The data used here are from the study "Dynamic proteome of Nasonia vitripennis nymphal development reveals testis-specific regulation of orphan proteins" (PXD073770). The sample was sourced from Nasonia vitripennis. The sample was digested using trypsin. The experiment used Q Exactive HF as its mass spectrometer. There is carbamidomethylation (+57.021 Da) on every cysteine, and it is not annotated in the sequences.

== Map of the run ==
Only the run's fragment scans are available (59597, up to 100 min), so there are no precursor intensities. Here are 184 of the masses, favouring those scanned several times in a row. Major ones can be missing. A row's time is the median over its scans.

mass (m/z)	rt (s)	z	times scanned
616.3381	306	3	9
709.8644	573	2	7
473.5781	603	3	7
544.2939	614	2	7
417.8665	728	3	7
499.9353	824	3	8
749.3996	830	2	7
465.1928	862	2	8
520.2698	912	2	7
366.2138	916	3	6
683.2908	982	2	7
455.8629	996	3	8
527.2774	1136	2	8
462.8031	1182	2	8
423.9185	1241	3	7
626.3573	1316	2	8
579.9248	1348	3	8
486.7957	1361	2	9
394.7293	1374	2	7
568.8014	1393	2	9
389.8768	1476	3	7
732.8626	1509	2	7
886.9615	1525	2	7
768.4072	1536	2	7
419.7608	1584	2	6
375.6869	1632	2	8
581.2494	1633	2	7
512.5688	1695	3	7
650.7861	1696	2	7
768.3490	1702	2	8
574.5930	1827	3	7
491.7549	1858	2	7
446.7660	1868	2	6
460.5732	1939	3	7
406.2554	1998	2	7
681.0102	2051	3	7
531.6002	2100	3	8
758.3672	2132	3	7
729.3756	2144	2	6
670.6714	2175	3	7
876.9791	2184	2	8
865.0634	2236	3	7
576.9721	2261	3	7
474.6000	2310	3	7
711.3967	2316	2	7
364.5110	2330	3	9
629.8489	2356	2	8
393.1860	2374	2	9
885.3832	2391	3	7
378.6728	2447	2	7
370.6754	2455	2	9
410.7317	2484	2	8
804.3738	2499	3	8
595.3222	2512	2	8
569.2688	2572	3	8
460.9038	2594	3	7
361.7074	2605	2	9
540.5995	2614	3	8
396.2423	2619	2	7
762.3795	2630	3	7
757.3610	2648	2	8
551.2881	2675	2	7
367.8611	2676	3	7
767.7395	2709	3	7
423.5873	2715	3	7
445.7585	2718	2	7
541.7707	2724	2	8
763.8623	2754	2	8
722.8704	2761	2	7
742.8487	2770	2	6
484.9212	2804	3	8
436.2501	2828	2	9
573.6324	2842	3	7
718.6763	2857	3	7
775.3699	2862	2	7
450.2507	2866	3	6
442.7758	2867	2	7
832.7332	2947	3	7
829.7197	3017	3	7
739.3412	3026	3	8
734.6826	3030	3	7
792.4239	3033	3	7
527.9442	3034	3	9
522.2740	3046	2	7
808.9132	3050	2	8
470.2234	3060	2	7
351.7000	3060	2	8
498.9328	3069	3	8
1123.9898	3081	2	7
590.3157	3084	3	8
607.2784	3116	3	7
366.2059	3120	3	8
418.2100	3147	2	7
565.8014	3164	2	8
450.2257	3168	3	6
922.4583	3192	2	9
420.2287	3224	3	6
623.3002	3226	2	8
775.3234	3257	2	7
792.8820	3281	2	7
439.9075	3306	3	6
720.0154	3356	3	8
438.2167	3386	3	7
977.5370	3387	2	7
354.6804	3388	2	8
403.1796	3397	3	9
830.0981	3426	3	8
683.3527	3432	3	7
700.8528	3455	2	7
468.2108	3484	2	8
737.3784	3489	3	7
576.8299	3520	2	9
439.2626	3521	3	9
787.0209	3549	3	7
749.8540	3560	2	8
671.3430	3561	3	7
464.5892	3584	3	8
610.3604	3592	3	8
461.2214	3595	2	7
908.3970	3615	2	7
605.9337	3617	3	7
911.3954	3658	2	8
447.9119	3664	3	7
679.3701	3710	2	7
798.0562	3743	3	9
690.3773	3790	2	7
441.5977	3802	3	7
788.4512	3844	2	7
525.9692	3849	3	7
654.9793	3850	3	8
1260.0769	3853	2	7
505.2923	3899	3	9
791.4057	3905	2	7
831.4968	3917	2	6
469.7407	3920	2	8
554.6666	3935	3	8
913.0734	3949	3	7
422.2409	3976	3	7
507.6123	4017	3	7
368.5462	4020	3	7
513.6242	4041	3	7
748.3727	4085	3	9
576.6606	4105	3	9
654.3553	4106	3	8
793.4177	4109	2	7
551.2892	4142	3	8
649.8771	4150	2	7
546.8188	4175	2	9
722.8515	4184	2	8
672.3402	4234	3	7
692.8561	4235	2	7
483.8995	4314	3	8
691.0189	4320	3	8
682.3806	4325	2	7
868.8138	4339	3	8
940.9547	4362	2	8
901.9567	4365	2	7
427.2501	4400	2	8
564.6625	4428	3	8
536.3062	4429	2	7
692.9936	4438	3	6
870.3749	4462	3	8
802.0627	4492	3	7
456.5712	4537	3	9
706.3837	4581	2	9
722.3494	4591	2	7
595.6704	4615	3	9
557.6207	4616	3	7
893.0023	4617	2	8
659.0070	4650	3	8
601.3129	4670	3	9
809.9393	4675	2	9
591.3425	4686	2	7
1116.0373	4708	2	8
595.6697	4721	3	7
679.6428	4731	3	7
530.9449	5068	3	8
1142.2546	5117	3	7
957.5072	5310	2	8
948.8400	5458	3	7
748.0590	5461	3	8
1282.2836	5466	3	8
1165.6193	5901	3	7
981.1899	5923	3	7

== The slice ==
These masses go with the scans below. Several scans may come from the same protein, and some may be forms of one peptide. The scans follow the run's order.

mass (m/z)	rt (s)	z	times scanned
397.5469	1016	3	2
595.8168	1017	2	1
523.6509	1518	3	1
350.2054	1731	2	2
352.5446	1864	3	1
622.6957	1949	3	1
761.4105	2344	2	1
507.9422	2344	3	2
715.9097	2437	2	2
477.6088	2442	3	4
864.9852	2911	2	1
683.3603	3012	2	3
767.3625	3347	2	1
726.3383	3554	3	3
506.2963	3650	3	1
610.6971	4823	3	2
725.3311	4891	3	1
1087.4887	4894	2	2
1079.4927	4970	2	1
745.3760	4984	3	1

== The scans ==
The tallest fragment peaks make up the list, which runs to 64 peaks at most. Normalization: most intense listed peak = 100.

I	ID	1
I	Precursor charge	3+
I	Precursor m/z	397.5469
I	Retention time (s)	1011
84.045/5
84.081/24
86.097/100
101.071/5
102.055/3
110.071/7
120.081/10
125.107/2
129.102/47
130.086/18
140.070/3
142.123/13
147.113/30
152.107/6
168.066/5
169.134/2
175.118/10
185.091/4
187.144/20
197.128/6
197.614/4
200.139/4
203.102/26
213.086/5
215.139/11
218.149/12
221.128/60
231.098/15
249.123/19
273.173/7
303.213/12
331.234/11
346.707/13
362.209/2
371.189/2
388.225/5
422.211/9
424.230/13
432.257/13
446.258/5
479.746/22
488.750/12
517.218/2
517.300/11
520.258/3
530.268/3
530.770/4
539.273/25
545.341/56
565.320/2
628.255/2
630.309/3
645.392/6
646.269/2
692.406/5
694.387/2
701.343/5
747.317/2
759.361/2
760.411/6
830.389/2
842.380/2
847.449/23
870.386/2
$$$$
First choice: LTESDKADLAK (near certain)
Ions assigned:
imm(L/I)	86.097
y1-H2O	129.102
y1	147.113
internal TE-CO	203.102
y10 2+	539.273
imm(K-NH3)	84.081
y8	847.449
y9-H2O 2+	479.746
a2	187.144
y1-NH3	130.086
internal TE	231.098
y8 2+	424.230
y2	218.149
y9 2+	488.750
y3	331.234
y5	517.300
b2	215.139
y6	645.392
y7	760.411
b2-H2O	197.128
internal TE-H2O	213.086
y4	446.258
imm(E-H2O)	84.045
y2-H2O	200.139
imm(E)	102.055
y10-H2O 2+	530.268
b8-H2O	842.380
internal ADLA	371.189

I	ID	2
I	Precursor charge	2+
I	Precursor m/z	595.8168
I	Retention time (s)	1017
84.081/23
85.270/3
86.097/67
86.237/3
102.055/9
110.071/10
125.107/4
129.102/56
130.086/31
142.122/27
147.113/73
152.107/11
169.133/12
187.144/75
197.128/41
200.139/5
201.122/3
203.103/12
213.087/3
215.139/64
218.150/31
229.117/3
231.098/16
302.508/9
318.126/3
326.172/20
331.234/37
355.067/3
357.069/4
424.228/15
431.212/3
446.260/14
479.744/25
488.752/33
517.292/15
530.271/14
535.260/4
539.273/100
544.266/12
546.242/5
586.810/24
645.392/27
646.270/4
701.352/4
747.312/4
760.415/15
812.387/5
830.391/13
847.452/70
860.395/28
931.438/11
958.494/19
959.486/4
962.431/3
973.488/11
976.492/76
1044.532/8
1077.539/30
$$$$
Same neutral mass as scan 1, at another charge and at about the same time. Shared peaks include that scan's y4, y5, y6, y7, y8, y8 2+, y9 2+ and y10 2+.
First choice: LTESDKADLAK (near certain)
Ions assigned:
y10 2+	539.273
y9	976.492
a2	187.144
y1	147.113
y8	847.452
imm(L/I)	86.097
b2	215.139
y1-H2O	129.102
b2-H2O	197.128
y3	331.234
y9 2+	488.752
y1-NH3	130.086
y2	218.150
y10	1077.539
b8	860.395
y6	645.392
y9-H2O 2+	479.744
p-H2O 2+	586.810
imm(K-NH3)	84.081
b3-H2O	326.172
y9-H2O	958.494
internal TE	231.098
y8 2+	424.228
y7	760.415
y5	517.292
y10-H2O 2+	530.271
y4	446.260
internal TE-CO	203.103
b9	973.488
imm(E)	102.055
b10	1044.532
y2-H2O	200.139
b5	546.242
internal TE-H2O	213.087
y2-NH3	201.122
b4	431.212
internal DL	229.117

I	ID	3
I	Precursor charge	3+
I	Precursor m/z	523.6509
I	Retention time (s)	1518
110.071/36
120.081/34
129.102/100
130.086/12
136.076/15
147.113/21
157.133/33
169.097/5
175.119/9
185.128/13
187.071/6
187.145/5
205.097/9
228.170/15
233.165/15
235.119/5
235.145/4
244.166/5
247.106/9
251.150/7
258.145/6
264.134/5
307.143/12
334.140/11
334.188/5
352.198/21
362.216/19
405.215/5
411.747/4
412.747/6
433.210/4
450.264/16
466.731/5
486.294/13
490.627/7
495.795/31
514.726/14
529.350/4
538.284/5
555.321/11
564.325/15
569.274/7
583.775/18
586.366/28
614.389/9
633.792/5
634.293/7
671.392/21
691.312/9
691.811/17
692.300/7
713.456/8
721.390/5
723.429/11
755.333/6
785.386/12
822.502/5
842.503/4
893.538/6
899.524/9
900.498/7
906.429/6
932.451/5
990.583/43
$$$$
First choice: VKTLHPAVHGGILAR (near certain)
Ions assigned:
y10	990.583
imm(H)	110.071
y10 2+	495.795
y6	586.366
internal TLH	352.198
y13 2+	671.392
y7 2+	362.216
b2	228.170
y11 2+	564.325
y7	723.429
y1	175.119
y14 3+	490.627
y9	893.538
y8	822.502
internal TLH-H2O	334.188
y5	529.350
y8 2+	411.747

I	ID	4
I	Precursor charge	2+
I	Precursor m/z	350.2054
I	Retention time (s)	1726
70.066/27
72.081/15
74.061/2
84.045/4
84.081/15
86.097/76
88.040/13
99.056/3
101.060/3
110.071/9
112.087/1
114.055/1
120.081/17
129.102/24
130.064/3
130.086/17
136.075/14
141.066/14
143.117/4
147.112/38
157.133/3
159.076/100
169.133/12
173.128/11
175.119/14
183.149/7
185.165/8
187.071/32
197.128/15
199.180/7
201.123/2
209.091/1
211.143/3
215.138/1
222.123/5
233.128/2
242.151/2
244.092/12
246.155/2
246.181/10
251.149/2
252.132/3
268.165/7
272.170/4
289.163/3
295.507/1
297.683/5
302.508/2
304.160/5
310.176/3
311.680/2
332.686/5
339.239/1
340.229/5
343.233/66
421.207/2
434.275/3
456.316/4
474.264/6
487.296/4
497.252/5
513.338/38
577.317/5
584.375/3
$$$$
First choice: DAGLPVK (near certain)
Ions assigned:
a2	159.076
imm(L/I)	86.097
y3	343.233
y5	513.338
y1	147.112
b2	187.071
imm(P)	70.066
y1-H2O	129.102
y1-NH3	130.086
imm(V)	72.081
internal PV	197.128
imm(K-NH3)	84.081
a1	88.040
b3	244.092
internal PV-CO	169.133
y2	246.181
internal GLP	268.165
internal LP-CO	183.149
y4	456.316
internal LP	211.143
y6	584.375
internal AGL	242.151

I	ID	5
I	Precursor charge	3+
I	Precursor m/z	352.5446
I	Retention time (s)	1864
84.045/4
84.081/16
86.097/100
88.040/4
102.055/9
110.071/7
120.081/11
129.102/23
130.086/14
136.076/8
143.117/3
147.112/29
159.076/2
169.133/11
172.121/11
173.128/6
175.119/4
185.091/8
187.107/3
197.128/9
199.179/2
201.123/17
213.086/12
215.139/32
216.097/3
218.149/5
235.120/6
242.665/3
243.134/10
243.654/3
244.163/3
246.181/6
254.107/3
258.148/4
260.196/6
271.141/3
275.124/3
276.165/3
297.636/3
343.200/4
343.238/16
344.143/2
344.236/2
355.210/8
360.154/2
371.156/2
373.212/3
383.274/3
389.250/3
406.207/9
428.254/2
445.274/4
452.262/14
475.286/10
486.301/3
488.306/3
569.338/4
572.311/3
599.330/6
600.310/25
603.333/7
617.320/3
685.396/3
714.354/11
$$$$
Against scan 4, the neutral mass is about 356.22 Da heavier. The peaks in common include that scan's y1 and y2. Moved by the same mass: that scan's b3 to 600.310 (b6 here).
First choice: SLRDAGLPVK (near certain)
Ions assigned:
imm(L/I)	86.097
y1	147.112
b6	600.310
y1-H2O	129.102
b2	201.123
imm(K-NH3)	84.081
y1-NH3	130.086
internal PV-CO	169.133
y3 2+	172.121
internal PV	197.128
y2	246.181
a2	173.128
imm(D)	88.040
a6	572.311
y8 2+	428.254
Probable second peptide in the scan: LEPDFPHAK (3+, m/z 351.85): y2 218.149, b2 243.134, y3 355.210, y4 452.262, y5 599.330, y6 714.354

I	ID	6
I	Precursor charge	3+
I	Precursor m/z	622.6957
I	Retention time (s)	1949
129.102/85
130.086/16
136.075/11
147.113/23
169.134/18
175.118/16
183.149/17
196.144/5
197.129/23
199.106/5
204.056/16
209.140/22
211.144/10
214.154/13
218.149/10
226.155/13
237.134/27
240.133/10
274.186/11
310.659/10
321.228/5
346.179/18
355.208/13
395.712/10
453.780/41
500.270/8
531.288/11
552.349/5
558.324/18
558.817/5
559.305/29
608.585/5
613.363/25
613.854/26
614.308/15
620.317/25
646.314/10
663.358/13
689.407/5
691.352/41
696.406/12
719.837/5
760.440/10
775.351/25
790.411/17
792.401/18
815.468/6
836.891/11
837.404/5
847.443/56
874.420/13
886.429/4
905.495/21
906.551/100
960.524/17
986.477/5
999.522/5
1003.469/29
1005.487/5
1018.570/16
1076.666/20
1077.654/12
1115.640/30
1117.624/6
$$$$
First choice: HVSPAGAAVGIPLNKVHAK (near certain)
Ions assigned:
y8	906.551
y1-H2O	129.102
b10	847.443
b8	691.352
y8 2+	453.780
b2	237.134
b7	620.317
y1	147.113
a2	209.140
y10	1076.666
b8 2+	346.179
b9	790.411
b11	960.524
internal IP-CO	183.149
y1-NH3	130.086
a8	663.358
y3	355.208
y6	696.406
b9 2+	395.712
internal IP	211.144
b7 2+	310.659
y2	218.149
y17 2+	815.468
internal PLNKVH	689.407
internal PLNKV	552.349

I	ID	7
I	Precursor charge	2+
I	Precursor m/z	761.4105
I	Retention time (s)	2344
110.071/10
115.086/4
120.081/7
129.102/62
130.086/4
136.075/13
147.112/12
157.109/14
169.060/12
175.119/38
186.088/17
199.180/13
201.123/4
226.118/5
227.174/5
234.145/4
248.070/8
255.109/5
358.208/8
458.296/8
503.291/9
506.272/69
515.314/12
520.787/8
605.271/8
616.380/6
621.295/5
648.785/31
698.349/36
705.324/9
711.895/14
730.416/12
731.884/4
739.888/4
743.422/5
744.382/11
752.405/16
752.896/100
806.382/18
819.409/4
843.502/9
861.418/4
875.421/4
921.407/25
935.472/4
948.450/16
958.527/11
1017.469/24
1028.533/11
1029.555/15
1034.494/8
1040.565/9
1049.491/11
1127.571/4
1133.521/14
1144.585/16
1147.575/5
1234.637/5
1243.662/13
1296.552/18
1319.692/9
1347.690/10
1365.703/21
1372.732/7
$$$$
First choice: RQYSANVSQLSLR (near certain)
Ions assigned:
p-NH3 2+	752.896
y1	175.119
b9-NH3	1017.469
y12	1365.703
p-H2O 2+	752.405
y1-H2O	157.109
imm(Y)	136.075
b12	1347.690
b9	1034.494
y3-NH3	358.208
y5	616.380
b11	1234.637
b10	1147.575
b7	819.409

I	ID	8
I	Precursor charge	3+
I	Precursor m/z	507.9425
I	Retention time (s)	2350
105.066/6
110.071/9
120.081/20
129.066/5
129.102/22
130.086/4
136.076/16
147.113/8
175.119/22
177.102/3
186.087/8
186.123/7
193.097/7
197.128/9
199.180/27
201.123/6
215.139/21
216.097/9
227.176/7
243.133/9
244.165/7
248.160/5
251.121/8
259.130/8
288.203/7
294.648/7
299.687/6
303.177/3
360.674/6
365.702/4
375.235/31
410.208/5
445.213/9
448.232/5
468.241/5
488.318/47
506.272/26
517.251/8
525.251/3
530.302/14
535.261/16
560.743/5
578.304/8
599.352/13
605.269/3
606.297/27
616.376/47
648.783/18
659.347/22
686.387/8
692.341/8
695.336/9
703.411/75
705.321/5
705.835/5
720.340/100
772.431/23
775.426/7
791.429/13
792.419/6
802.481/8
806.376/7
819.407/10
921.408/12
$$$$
The same neutral mass as scan 7, in a different charge state and at about the same time. Recurring here: scan 7's b7, y1 and y5.
First choice: RQYSANVSQLSLR (near certain)
Ions assigned:
b6	720.340
y6	703.411
y4	488.318
y5	616.376
y3	375.235
b5	606.297
y1	175.119
imm(Y)	136.076
b4	535.261
y5-NH3	599.352
b7	819.407
b8-NH3 2+	445.213
internal SQ	216.097
y7	802.481
a5	578.304
b4-H2O 2+	259.130
a6	692.341
b4-H2O	517.251
internal AN	186.087
y6-NH3	686.387
y2	288.203
b5-H2O 2+	294.648
internal LS	201.123
y5-H2O 2+	299.687
b6 2+	360.674
b3	448.232
b7 2+	410.208

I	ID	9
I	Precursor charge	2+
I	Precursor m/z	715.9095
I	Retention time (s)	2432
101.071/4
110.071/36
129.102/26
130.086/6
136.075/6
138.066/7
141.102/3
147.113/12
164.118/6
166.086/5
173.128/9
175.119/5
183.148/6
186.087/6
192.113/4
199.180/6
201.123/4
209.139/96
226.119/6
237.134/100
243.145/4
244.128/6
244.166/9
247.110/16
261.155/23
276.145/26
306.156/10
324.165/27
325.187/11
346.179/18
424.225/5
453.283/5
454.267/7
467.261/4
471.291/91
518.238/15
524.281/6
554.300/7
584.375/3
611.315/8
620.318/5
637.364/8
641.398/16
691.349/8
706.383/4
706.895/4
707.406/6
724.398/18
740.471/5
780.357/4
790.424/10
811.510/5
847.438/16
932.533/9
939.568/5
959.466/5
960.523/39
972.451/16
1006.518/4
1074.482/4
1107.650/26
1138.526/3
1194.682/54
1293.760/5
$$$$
Against scan 6, this peptide measures about 435.26 Da lighter. Shared peaks include scan 6's b2, b7, b8, b8 2+, b9, b10, b11 and y1. Moved by the same mass: scan 6's y8 to 471.291 (y4 here), y10 to 641.398 (y6 here).
First choice: HVSPAGAAVGIPLNK (near certain)
Ions assigned:
b2	237.134
a2	209.139
y4	471.291
y13	1194.682
b11	960.523
imm(H)	110.071
b3	324.165
y12	1107.650
y1-H2O	129.102
y2	261.155
b8 2+	346.179
y6	641.398
b10	847.438
y1	147.113
internal PLN	325.187
b9	790.424
b3-H2O	306.156
a11	932.533
b8	691.349
y4-NH3	454.267
internal PAG	226.119
y1-NH3	130.086
y2-NH3	244.128
y7	740.471
y4-H2O	453.283
b10 2+	424.225
b7	620.318
y8	811.510
y14	1293.760
y10	939.568
p-H2O 2+	706.895
internal PAGAAV	467.261
y2-H2O	243.145
y5	584.375

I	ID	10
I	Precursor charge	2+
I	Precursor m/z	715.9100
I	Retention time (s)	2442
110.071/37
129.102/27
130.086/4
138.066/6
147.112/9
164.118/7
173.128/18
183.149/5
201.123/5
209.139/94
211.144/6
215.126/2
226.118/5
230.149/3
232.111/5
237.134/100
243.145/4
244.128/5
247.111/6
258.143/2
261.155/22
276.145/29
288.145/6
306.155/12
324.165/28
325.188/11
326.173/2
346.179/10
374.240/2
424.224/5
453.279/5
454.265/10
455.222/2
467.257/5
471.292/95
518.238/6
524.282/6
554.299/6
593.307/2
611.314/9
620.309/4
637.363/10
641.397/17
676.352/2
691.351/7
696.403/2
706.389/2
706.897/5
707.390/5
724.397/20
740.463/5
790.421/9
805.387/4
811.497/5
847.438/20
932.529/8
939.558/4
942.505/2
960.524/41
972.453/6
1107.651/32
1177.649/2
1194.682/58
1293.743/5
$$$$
Same precursor as scan 9 and at about the same time. Recurring here: that scan's y4, y6, y7, y8, y10, y12, y13 and y14.
First choice: HVSPAGAAVGIPLNK (near certain)
Ions assigned:
b2	237.134
y4	471.292
a2	209.139
y13	1194.682
b11	960.524
imm(H)	110.071
y12	1107.651
b3	324.165
y1-H2O	129.102
y2	261.155
b10	847.438
y6	641.397
b3-H2O	306.155
internal PLN	325.188
b8 2+	346.179
y4-NH3	454.265
b9	790.421
y1	147.112
a11	932.529
b8	691.351
internal IP	211.144
p-NH3 2+	707.390
internal IP-CO	183.149
y4-H2O	453.279
y7	740.463
y14	1293.743
internal PAGAAV	467.257
b10 2+	424.224
y2-NH3	244.128
y8	811.497
p-H2O 2+	706.897
internal PAG	226.118
y1-NH3	130.086
y10	939.558
y2-H2O	243.145
b7	620.309
y13-NH3	1177.649
b11-H2O	942.505
y3	374.240

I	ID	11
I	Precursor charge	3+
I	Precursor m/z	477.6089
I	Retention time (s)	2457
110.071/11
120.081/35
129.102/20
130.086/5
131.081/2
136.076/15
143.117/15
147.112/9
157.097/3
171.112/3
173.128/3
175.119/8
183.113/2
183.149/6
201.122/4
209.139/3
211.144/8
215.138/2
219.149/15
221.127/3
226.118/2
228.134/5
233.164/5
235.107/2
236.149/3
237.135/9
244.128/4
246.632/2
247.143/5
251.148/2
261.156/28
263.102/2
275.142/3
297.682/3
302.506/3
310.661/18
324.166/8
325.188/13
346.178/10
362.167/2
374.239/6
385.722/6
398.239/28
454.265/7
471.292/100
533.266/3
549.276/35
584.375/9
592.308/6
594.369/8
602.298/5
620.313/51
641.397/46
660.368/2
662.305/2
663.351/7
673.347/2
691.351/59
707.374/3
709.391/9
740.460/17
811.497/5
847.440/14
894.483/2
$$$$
Same neutral mass as scan 9, in a different charge state and at about the same time. Shared peaks include that scan's b10, y1, y2, y4, y5, y6, y7 and y8.
First choice: HVSPAGAAVGIPLNK (near certain)
Ions assigned:
y4	471.292
b8	691.351
b7	620.313
y6	641.397
b6	549.276
y2	261.156
y1-H2O	129.102
b7 2+	310.661
y7	740.460
internal AV-CO	143.117
b10	847.440
internal PLN	325.188
imm(H)	110.071
b8 2+	346.178
y5	584.375
y1	147.112
b2	237.135
b3	324.166
internal IP	211.144
y4-NH3	454.265
a8	663.351
internal IP-CO	183.149
y3	374.239
internal LN	228.134
y1-NH3	130.086
y8	811.497
b7-H2O	602.298
y2-NH3	244.128
internal AV	171.112
y4 2+	236.149
a2	209.139
internal VG	157.097
b6 2+	275.142
b5 2+	246.632
b8-H2O	673.347
y2 2+	131.081
internal PAG	226.118

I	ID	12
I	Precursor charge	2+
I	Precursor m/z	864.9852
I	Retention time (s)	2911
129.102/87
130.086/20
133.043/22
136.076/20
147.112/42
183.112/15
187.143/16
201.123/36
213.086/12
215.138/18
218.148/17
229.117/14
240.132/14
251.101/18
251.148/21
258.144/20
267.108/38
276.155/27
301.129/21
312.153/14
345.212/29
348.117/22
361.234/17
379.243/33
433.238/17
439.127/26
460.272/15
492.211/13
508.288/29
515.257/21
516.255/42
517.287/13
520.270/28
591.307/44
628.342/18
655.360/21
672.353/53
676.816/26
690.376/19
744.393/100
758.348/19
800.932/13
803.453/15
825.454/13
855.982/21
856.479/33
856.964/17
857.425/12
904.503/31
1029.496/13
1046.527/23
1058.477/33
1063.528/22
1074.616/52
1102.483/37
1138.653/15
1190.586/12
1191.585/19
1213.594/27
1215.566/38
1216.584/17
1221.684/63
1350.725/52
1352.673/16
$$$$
First choice: KLHEFGLTLVASGGTAK (near certain)
Ions assigned:
y15 2+	744.393
y1-H2O	129.102
y13	1221.684
y8-H2O	672.353
y14	1350.725
y12	1074.616
y7	591.307
y1	147.112
internal HE	267.108
y2-NH3	201.123
b3	379.243
p-NH3 2+	856.479
y10	904.503
b4	508.288
y6	520.270
p-H2O 2+	855.982
internal LH	251.148
b5	655.360
y1-NH3	130.086
internal VAS	258.144
y8	690.376
internal LT	215.138
y2	218.148
b3-H2O	361.234
y5	433.238
internal LT-CO	187.143
y9	803.453
b10	1138.653
internal VAS-H2O	240.132
b7	825.454
y16 2+	800.932

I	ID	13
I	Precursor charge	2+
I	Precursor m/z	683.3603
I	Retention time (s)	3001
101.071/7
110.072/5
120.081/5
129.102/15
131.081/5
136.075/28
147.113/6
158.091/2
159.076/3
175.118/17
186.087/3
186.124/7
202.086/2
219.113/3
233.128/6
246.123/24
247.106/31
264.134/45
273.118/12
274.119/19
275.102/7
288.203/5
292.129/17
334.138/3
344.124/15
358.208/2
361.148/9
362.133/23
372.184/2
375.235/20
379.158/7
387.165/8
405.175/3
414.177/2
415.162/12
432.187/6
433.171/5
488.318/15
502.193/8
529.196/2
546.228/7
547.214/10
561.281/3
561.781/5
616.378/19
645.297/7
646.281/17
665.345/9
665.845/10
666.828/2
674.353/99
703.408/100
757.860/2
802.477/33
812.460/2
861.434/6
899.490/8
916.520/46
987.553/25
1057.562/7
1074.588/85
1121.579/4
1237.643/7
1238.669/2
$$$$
Relative to scan 8, this peptide measures about 156.10 Da lighter. Shared peaks include scan 8's y1, y2, y3, y4, y5, y6 and y7. Shifted by that mass: that scan's b3 to 292.129 (b2 here), b4 to 379.158 (b3 here).
First choice: QYSANVSQLSLR (near certain)
Ions assigned:
y6	703.408
p-H2O 2+	674.353
y10	1074.588
y8	916.520
a2	264.134
y7	802.477
imm(Y)	136.075
y9	987.553
b3-NH3	362.133
y3	375.235
y5	616.378
b2-H2O	274.119
b6-NH3	646.281
y1	175.118
b2	292.129
y4	488.318
internal SAN	273.118
b5-NH3	547.214
b3-H2O	361.148
y8-NH3	899.490
y10-NH3	1057.562
b2-NH3	275.102
y11	1237.643
b3	379.158
b5-H2O	546.228
a1	101.071
b6-H2O	645.297
b4-H2O	432.187
b4-NH3	433.171
y2	288.203
internal SA-CO	131.081
internal AN	186.087
internal SA	159.076
y3-NH3	358.208
y1-NH3	158.091

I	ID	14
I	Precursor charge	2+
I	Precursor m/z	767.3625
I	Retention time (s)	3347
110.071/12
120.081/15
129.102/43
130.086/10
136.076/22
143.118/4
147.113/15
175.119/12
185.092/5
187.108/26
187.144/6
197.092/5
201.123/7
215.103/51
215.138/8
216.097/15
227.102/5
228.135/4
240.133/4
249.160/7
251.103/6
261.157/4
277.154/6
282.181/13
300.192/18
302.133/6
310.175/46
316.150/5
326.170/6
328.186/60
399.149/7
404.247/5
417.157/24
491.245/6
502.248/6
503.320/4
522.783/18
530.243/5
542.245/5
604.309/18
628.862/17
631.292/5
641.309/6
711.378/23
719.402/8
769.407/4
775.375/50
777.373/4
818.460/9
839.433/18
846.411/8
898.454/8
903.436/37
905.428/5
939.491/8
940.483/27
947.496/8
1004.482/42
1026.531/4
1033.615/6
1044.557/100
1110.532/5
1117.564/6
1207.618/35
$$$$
First choice: DVSDITGAPEM[Oxidation]LGGR (near certain)
Ions assigned:
b2	215.103
y7	775.375
y10	1004.482
y9	903.436
y10-CH4SO	940.483
a2	187.108
b4	417.157
y7-CH4SO	711.378
y9-CH4SO	839.433
y1	175.119
y8	846.411
b4-H2O	399.149
y11	1117.564
b3	302.133
a5	502.248
b5	530.243
b6	631.292
b2-H2O	197.092
internal SDI	316.150
internal LGG	228.135

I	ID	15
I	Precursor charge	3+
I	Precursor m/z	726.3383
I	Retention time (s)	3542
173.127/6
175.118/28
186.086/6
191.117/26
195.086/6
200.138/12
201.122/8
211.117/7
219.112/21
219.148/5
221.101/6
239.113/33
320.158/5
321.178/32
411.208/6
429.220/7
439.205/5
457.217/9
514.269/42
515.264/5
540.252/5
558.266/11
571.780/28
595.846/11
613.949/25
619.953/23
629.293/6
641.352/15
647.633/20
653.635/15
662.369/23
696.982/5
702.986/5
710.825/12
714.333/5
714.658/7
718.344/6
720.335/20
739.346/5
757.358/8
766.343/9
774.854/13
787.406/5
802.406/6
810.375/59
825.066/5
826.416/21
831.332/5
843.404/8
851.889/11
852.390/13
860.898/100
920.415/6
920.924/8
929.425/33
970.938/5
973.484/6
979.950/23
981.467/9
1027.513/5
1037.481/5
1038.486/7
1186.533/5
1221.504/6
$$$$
First choice: AFTHTAQYDDAISDYFRR (near certain)
Ions assigned:
y14 2+	860.898
y13 2+	810.375
y8 2+	514.269
internal TH	239.113
y15 2+	929.425
y4 2+	321.178
y9 2+	571.780
y1	175.118
a2	191.117
y16 2+	979.950
y15 3+	619.953
b2	219.112
p-H2O 3+	720.335
y16 3+	653.635
y4	641.352
y14-NH3 2+	852.390
y12 2+	774.854
y11 2+	710.825
y14-H2O 2+	851.889
b5	558.266
b4	457.217
y12-NH3 2+	766.343
y15-NH3 2+	920.924
internal IS	201.122
y6	843.404
b7	757.358
a4	429.220
internal TH-CO	211.117
b8	920.415
b6	629.293
b11	1221.504
internal TH-H2O	221.101
internal IS-CO	173.127
b5-H2O	540.252
y8	1027.513
y16-H2O 2+	970.938
b7-H2O	739.346
b4-H2O	439.205
b3	320.158

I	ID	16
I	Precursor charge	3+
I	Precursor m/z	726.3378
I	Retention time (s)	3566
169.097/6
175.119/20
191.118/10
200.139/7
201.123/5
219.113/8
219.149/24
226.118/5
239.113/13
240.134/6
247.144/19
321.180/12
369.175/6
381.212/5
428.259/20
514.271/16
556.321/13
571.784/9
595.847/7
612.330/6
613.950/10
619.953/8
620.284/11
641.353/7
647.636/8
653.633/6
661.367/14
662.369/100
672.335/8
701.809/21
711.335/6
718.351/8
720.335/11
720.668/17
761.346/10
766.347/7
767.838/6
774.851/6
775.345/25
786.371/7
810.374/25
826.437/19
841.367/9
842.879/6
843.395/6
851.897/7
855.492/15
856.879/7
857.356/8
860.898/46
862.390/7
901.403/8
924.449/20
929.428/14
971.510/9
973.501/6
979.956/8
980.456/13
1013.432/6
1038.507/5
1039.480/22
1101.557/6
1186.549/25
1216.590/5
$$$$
The same precursor as scan 15 and at about the same time. The peaks in common include that scan's y8 2+, y9 2+, y12 2+, y13 2+, y14 2+, y15 2+, y15 3+ and y16 2+.
First choice: AFTHTAQYDDAISDYFRR (near certain)
Ions assigned:
y14 2+	860.898
y13 2+	810.374
y1	175.119
p-NH3 3+	720.668
y8 2+	514.271
y15 2+	929.428
y16 2+ 13C	980.456
y4 2+	321.180
p-H2O 3+	720.335
y10-H2O 2+	620.284
a2	191.118
y9 2+	571.784
b15-H2O 2+	841.367
b2	219.113
y15 3+	619.953
y16 2+	979.956
y4	641.353
y12-NH3 2+	766.347
y14-H2O 2+	851.897
y12 2+	774.851

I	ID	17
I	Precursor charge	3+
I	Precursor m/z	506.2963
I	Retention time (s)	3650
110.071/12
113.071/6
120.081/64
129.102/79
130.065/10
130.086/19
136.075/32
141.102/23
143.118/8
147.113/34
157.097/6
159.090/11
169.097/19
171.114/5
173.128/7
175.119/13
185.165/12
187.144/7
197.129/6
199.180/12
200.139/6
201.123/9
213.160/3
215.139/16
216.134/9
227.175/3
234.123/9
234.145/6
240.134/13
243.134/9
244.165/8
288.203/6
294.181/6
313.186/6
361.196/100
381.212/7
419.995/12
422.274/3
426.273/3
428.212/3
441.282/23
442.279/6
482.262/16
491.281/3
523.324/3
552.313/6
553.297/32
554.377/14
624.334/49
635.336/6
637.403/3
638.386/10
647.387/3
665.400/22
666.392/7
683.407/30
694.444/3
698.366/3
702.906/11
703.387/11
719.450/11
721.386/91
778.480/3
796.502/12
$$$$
First choice: ELKAALGLPAATSFK (very likely)
Ions assigned:
y7 2+	361.196
y7	721.386
y1-H2O	129.102
imm(F)	120.081
y6	624.334
y1	147.113
y5	553.297
b7	683.407
internal PA-CO	141.102
b7-H2O	665.400
internal PA	169.097
y1-NH3	130.086
a2	215.139
y4	482.262
internal PAA	240.134
b2	243.134
internal LG-CO	143.118
y3	381.212
y2	294.181
internal KA	200.139
internal AALG	313.186
internal LG	171.114
b8-H2O	778.480
internal PAATS	428.212

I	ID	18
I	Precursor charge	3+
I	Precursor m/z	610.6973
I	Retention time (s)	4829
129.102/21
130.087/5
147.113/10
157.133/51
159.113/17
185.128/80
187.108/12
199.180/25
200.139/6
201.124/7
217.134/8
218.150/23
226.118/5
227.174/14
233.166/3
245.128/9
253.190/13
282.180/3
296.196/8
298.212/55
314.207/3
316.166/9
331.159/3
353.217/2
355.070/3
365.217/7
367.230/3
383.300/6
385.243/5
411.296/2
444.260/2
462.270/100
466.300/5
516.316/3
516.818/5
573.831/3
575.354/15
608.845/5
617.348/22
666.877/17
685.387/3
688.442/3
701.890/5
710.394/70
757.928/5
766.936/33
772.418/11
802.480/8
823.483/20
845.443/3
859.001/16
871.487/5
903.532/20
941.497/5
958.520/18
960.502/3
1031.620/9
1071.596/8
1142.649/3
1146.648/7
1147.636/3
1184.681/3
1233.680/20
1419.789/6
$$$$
First choice: LALLSVSDKTNLLPFAK (near certain)
Ions assigned:
y4	462.270
b2	185.128
y13 2+	710.394
b3	298.212
a2	157.133
y14 2+	766.936
internal LL-CO	199.180
y2	218.150
y11 2+	617.348
y1-H2O	129.102
y8	903.532
y15 2+	823.483
y11	1233.680
internal SV-CO	159.113
y12 2+	666.877
y16 2+	859.001
y5	575.354
internal LL	227.174
internal SV	187.108
y1	147.113
internal PFA	316.166
y9	1031.620
internal PF	245.128
y7	802.480
internal PF-CO	217.134
internal LLS-H2O	296.196
y2-NH3	201.124
y3	365.217
y10	1146.648
a4	383.300
y2-H2O	200.139
y13	1419.789
y13-NH3 2+	701.890
y1-NH3	130.087
y14-H2O 2+	757.928
internal ALLS	385.243
y9 2+	516.316
y6	688.442
internal LLS	314.207
y10 2+	573.831
b11	1142.649
internal SDK	331.159
y4-H2O	444.260
b4	411.296

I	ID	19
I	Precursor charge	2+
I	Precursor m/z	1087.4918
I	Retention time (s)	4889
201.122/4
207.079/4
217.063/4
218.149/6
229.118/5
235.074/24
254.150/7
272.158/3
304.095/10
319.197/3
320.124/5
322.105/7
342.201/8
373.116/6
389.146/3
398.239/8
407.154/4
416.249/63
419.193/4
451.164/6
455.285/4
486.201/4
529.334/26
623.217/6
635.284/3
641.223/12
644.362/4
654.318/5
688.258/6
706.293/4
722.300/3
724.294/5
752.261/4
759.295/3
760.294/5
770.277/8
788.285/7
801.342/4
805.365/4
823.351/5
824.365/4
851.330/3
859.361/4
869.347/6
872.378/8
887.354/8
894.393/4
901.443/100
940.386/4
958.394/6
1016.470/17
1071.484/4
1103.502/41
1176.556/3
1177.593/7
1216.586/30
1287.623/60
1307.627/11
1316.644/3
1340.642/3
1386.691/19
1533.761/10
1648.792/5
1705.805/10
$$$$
First choice: M[Oxidation]SSFGDFVALSDPCDLPTAK (near certain)
Ions assigned:
y8	901.443
y4	416.249
y12	1287.623
y10	1103.502
y11	1216.586
y5	529.334
b2	235.074
y13	1386.691
y9	1016.470
b6	641.223
y14	1533.761
y16	1705.805
b3-H2O	304.095
b7-H2O	770.277
y4-H2O	398.239
b8	887.354
b3	322.105
internal ALS-H2O	254.150
b7	788.285
b4-H2O	451.164
b6-H2O	623.217
b9	958.394
internal DPC	373.116
b8-H2O	869.347
y2	218.149
internal FGD	320.124
y15	1648.792
b7-CH4SO	724.294
internal DL	229.118
a7	760.294
internal SFGD	407.154
y6	644.362
b9-CH4SO	894.393
b9-H2O	940.386
b2-H2O	217.063
internal PCDL	486.201
internal GDFV	419.193
a8	859.361
b10	1071.484
a2	207.079
y2-NH3	201.122
internal CDL	389.146
internal ALS	272.158
y3	319.197

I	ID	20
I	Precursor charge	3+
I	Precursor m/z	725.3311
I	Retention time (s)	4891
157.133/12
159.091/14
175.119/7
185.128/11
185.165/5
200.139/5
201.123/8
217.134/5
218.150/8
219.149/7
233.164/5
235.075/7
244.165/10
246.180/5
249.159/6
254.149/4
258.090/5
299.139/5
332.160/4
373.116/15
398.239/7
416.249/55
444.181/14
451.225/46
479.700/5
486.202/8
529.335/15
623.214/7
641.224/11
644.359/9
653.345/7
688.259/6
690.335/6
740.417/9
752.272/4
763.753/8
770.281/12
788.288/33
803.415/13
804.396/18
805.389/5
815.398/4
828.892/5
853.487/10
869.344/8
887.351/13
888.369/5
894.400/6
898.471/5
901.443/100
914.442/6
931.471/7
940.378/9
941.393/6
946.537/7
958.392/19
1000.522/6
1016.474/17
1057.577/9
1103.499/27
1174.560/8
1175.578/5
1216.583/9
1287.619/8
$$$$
The same neutral mass as scan 19, in a different charge state and at about the same time. The peaks in common include scan 19's y4, y5, y6, y8, y9, y10, y11 and y12.
First choice: M[Oxidation]SSFGDFVALSDPCDLPTAK (near certain)
Ions assigned:
y8	901.443
y4	416.249
y8 2+	451.225
b7	788.288
y10	1103.499
b9	958.392
y7	804.396
y9	1016.474
y5	529.335
internal DPC	373.116
b8	887.351
internal AL-CO	157.133
b7-H2O	770.281
b6	641.224
internal AL	185.128
y6	644.359
b9-H2O	940.378
y11	1216.583
y2-NH3	201.123
y12	1287.619
internal PCDL	486.202
y2	218.150
b8-H2O	869.344
y4-H2O	398.239
b6-H2O	623.214
b2	235.075
b9-CH4SO	894.400
y2-H2O	200.139
internal PC	258.090

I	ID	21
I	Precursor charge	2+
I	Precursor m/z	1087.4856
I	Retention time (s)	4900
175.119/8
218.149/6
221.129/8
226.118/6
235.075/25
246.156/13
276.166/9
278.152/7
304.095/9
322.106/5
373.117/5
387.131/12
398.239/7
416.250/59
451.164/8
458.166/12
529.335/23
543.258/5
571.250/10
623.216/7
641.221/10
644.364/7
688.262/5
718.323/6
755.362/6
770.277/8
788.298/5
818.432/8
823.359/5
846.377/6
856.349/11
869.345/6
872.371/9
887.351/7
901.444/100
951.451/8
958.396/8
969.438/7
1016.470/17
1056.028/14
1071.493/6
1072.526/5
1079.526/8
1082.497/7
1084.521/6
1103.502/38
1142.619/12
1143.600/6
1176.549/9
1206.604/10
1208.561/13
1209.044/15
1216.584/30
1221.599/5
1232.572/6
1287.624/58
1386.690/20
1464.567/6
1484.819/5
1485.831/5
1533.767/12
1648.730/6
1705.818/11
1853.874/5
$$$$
Same precursor as scan 19 and at about the same time. Recurring here: that scan's y8, y9, y10, y11, y12, y13, y14 and y16.
First choice: M[Oxidation]SSFGDFVALSDPCDLPTAK (very likely)
Ions assigned:
y8	901.444
y4	416.250
y12	1287.624
y10	1103.502
y11	1216.584
b2	235.075
y5	529.335
y13	1386.690
y9	1016.470
y14	1533.767
y16	1705.818
b6	641.221
b3-H2O	304.095
b7-H2O	770.277
b4-H2O	451.164
b9	958.396
y4-H2O	398.239
b8	887.351
b6-H2O	623.216
y6	644.364
b8-H2O	869.345
b10	1071.493
y2	218.149
b8-CH4SO	823.359
internal DPC	373.117
b3	322.106
b7	788.298

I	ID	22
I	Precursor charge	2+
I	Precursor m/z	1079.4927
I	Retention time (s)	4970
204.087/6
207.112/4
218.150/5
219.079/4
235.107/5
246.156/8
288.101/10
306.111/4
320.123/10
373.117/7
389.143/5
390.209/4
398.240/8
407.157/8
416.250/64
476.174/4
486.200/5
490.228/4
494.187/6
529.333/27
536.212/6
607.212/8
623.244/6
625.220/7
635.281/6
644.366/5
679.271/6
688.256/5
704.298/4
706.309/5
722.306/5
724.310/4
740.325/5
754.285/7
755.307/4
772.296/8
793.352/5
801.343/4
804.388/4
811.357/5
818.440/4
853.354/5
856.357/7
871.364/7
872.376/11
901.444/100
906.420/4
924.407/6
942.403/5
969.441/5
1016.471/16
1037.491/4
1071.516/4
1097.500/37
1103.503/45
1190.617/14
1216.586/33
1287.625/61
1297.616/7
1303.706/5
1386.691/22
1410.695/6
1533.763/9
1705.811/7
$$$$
Compared with scan 21, the neutral mass is about 15.99 Da lighter. Recurring here: that scan's y8, y9, y10, y11, y12, y13, y14 and y16. Shifted by that mass: scan 21's b3 to 306.111, b7 to 772.296, b8 to 871.364, b9 to 942.403.
First choice: MSSFGDFVALSDPCDLPTAK (near certain)
Ions assigned:
y8	901.444
y4	416.250
y12	1287.625
y10	1103.503
y11	1216.586
y5	529.333
y13	1386.691
y9	1016.471
b3-H2O	288.101
internal FGD	320.123
y14	1533.763
b7	772.296
internal SFGD	407.157
y4-H2O	398.240
b6-H2O	607.212
y16	1705.811
b8	871.364
internal DPC	373.117
b7-H2O	754.285
internal PCDL	486.200
y6	644.366
y2	218.150
b8-H2O	853.354
internal SF	235.107
b9	942.403
y7	804.388
b2	219.079
internal SF-CO	207.112
b3	306.111
Probable second peptide in the scan: MKETAEAYLGM[Oxidation]TVTNAVITVPAYFNDSQR (3+, m/z 1079.52): y3 390.209, b8 924.407, b9 1037.491, y9 1097.500, y11 1297.616, y12 1410.695

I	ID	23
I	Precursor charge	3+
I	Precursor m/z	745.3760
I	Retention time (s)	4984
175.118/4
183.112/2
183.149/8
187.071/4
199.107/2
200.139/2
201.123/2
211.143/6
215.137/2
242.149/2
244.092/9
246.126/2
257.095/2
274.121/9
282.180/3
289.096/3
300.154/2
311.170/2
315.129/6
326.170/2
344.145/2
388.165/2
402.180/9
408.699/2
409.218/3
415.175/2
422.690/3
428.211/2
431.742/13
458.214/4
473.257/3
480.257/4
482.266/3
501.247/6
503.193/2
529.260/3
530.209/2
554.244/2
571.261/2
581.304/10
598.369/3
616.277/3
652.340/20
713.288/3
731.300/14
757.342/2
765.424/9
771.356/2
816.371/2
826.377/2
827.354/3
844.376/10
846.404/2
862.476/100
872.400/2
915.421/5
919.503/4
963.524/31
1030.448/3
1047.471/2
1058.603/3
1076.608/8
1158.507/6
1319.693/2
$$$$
First choice: LCQVDDIADQLTPLATAYAR (near certain)
Ions assigned:
y8	862.476
y9	963.524
y6	652.340
b6	731.300
y8 2+	431.742
y5	581.304
y7	765.424
b2	274.121
internal DQ	244.092
b3	402.180
y10	1076.608
internal PL-CO	183.149
internal PL	211.143
b10	1158.507
internal ADQ	315.129
b4	501.247
b8	915.421
y4	480.257
y1	175.118
internal AD	187.071
b9	1030.448
b5	616.277
y3	409.218
b6-H2O	713.288
internal CQ	289.096
internal PLA	282.180
y10-H2O	1058.603
y9 2+	482.266
b7-NH3	827.354
y9-H2O 2+	473.257
a2	246.126
internal LT	215.137
internal IADQ	428.211
internal CQV	388.165
b7-H2O	826.377
internal TP	199.107
internal CQVD	503.193
internal DDI	344.145
y12	1319.693
internal QL	242.149
internal DIA	300.154

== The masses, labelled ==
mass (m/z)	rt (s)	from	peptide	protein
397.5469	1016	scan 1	LTESDKADLAK	Bifunctional purine biosynthesis protein ATIC (A0A7M7GCM5)
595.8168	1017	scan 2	LTESDKADLAK	Bifunctional purine biosynthesis protein ATIC (A0A7M7GCM5)
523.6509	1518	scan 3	VKTLHPAVHGGILAR	Bifunctional purine biosynthesis protein ATIC (A0A7M7GCM5)
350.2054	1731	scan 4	DAGLPVK	Bifunctional purine biosynthesis protein ATIC (A0A7M7GCM5)
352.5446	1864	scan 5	SLRDAGLPVK	Bifunctional purine biosynthesis protein ATIC (A0A7M7GCM5)
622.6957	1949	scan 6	HVSPAGAAVGIPLNKVHAK	Bifunctional purine biosynthesis protein ATIC (A0A7M7GCM5)
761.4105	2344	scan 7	RQYSANVSQLSLR	Bifunctional purine biosynthesis protein ATIC (A0A7M7GCM5)
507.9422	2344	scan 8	RQYSANVSQLSLR	Bifunctional purine biosynthesis protein ATIC (A0A7M7GCM5)
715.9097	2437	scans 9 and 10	HVSPAGAAVGIPLNK	Bifunctional purine biosynthesis protein ATIC (A0A7M7GCM5)
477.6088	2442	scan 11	HVSPAGAAVGIPLNK	Bifunctional purine biosynthesis protein ATIC (A0A7M7GCM5)
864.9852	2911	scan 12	KLHEFGLTLVASGGTAK	Bifunctional purine biosynthesis protein ATIC (A0A7M7GCM5)
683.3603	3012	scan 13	QYSANVSQLSLR	Bifunctional purine biosynthesis protein ATIC (A0A7M7GCM5)
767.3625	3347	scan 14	DVSDITGAPEM[Oxidation]LGGR	Bifunctional purine biosynthesis protein ATIC (A0A7M7GCM5)
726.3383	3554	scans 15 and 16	AFTHTAQYDDAISDYFRR	Bifunctional purine biosynthesis protein ATIC (A0A7M7GCM5)
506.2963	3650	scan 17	ELKAALGLPAATSFK	Bifunctional purine biosynthesis protein ATIC (A0A7M7GCM5)
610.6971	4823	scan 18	LALLSVSDKTNLLPFAK	Bifunctional purine biosynthesis protein ATIC (A0A7M7GCM5)
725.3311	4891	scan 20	M[Oxidation]SSFGDFVALSDPCDLPTAK	Bifunctional purine biosynthesis protein ATIC (A0A7M7GCM5)
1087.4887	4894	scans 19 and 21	M[Oxidation]SSFGDFVALSDPCDLPTAK	Bifunctional purine biosynthesis protein ATIC (A0A7M7GCM5)
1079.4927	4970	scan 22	MSSFGDFVALSDPCDLPTAK	Bifunctional purine biosynthesis protein ATIC (A0A7M7GCM5)
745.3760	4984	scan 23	LCQVDDIADQLTPLATAYAR	Bifunctional purine biosynthesis protein ATIC (A0A7M7GCM5)

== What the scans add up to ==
- Scans 1, 2, 3, 4, 5, 6, 7, 8, 9, 10, 11, 12, 13, 14, 15, 16, 17, 18, 19, 20, 21, 22 and 23: 15 peptides of Bifunctional purine biosynthesis protein ATIC (100116524, A0A7M7GCM5). These scans cover residues 6-90, 178-207, 252-305 and 312-331 of its 592 residues.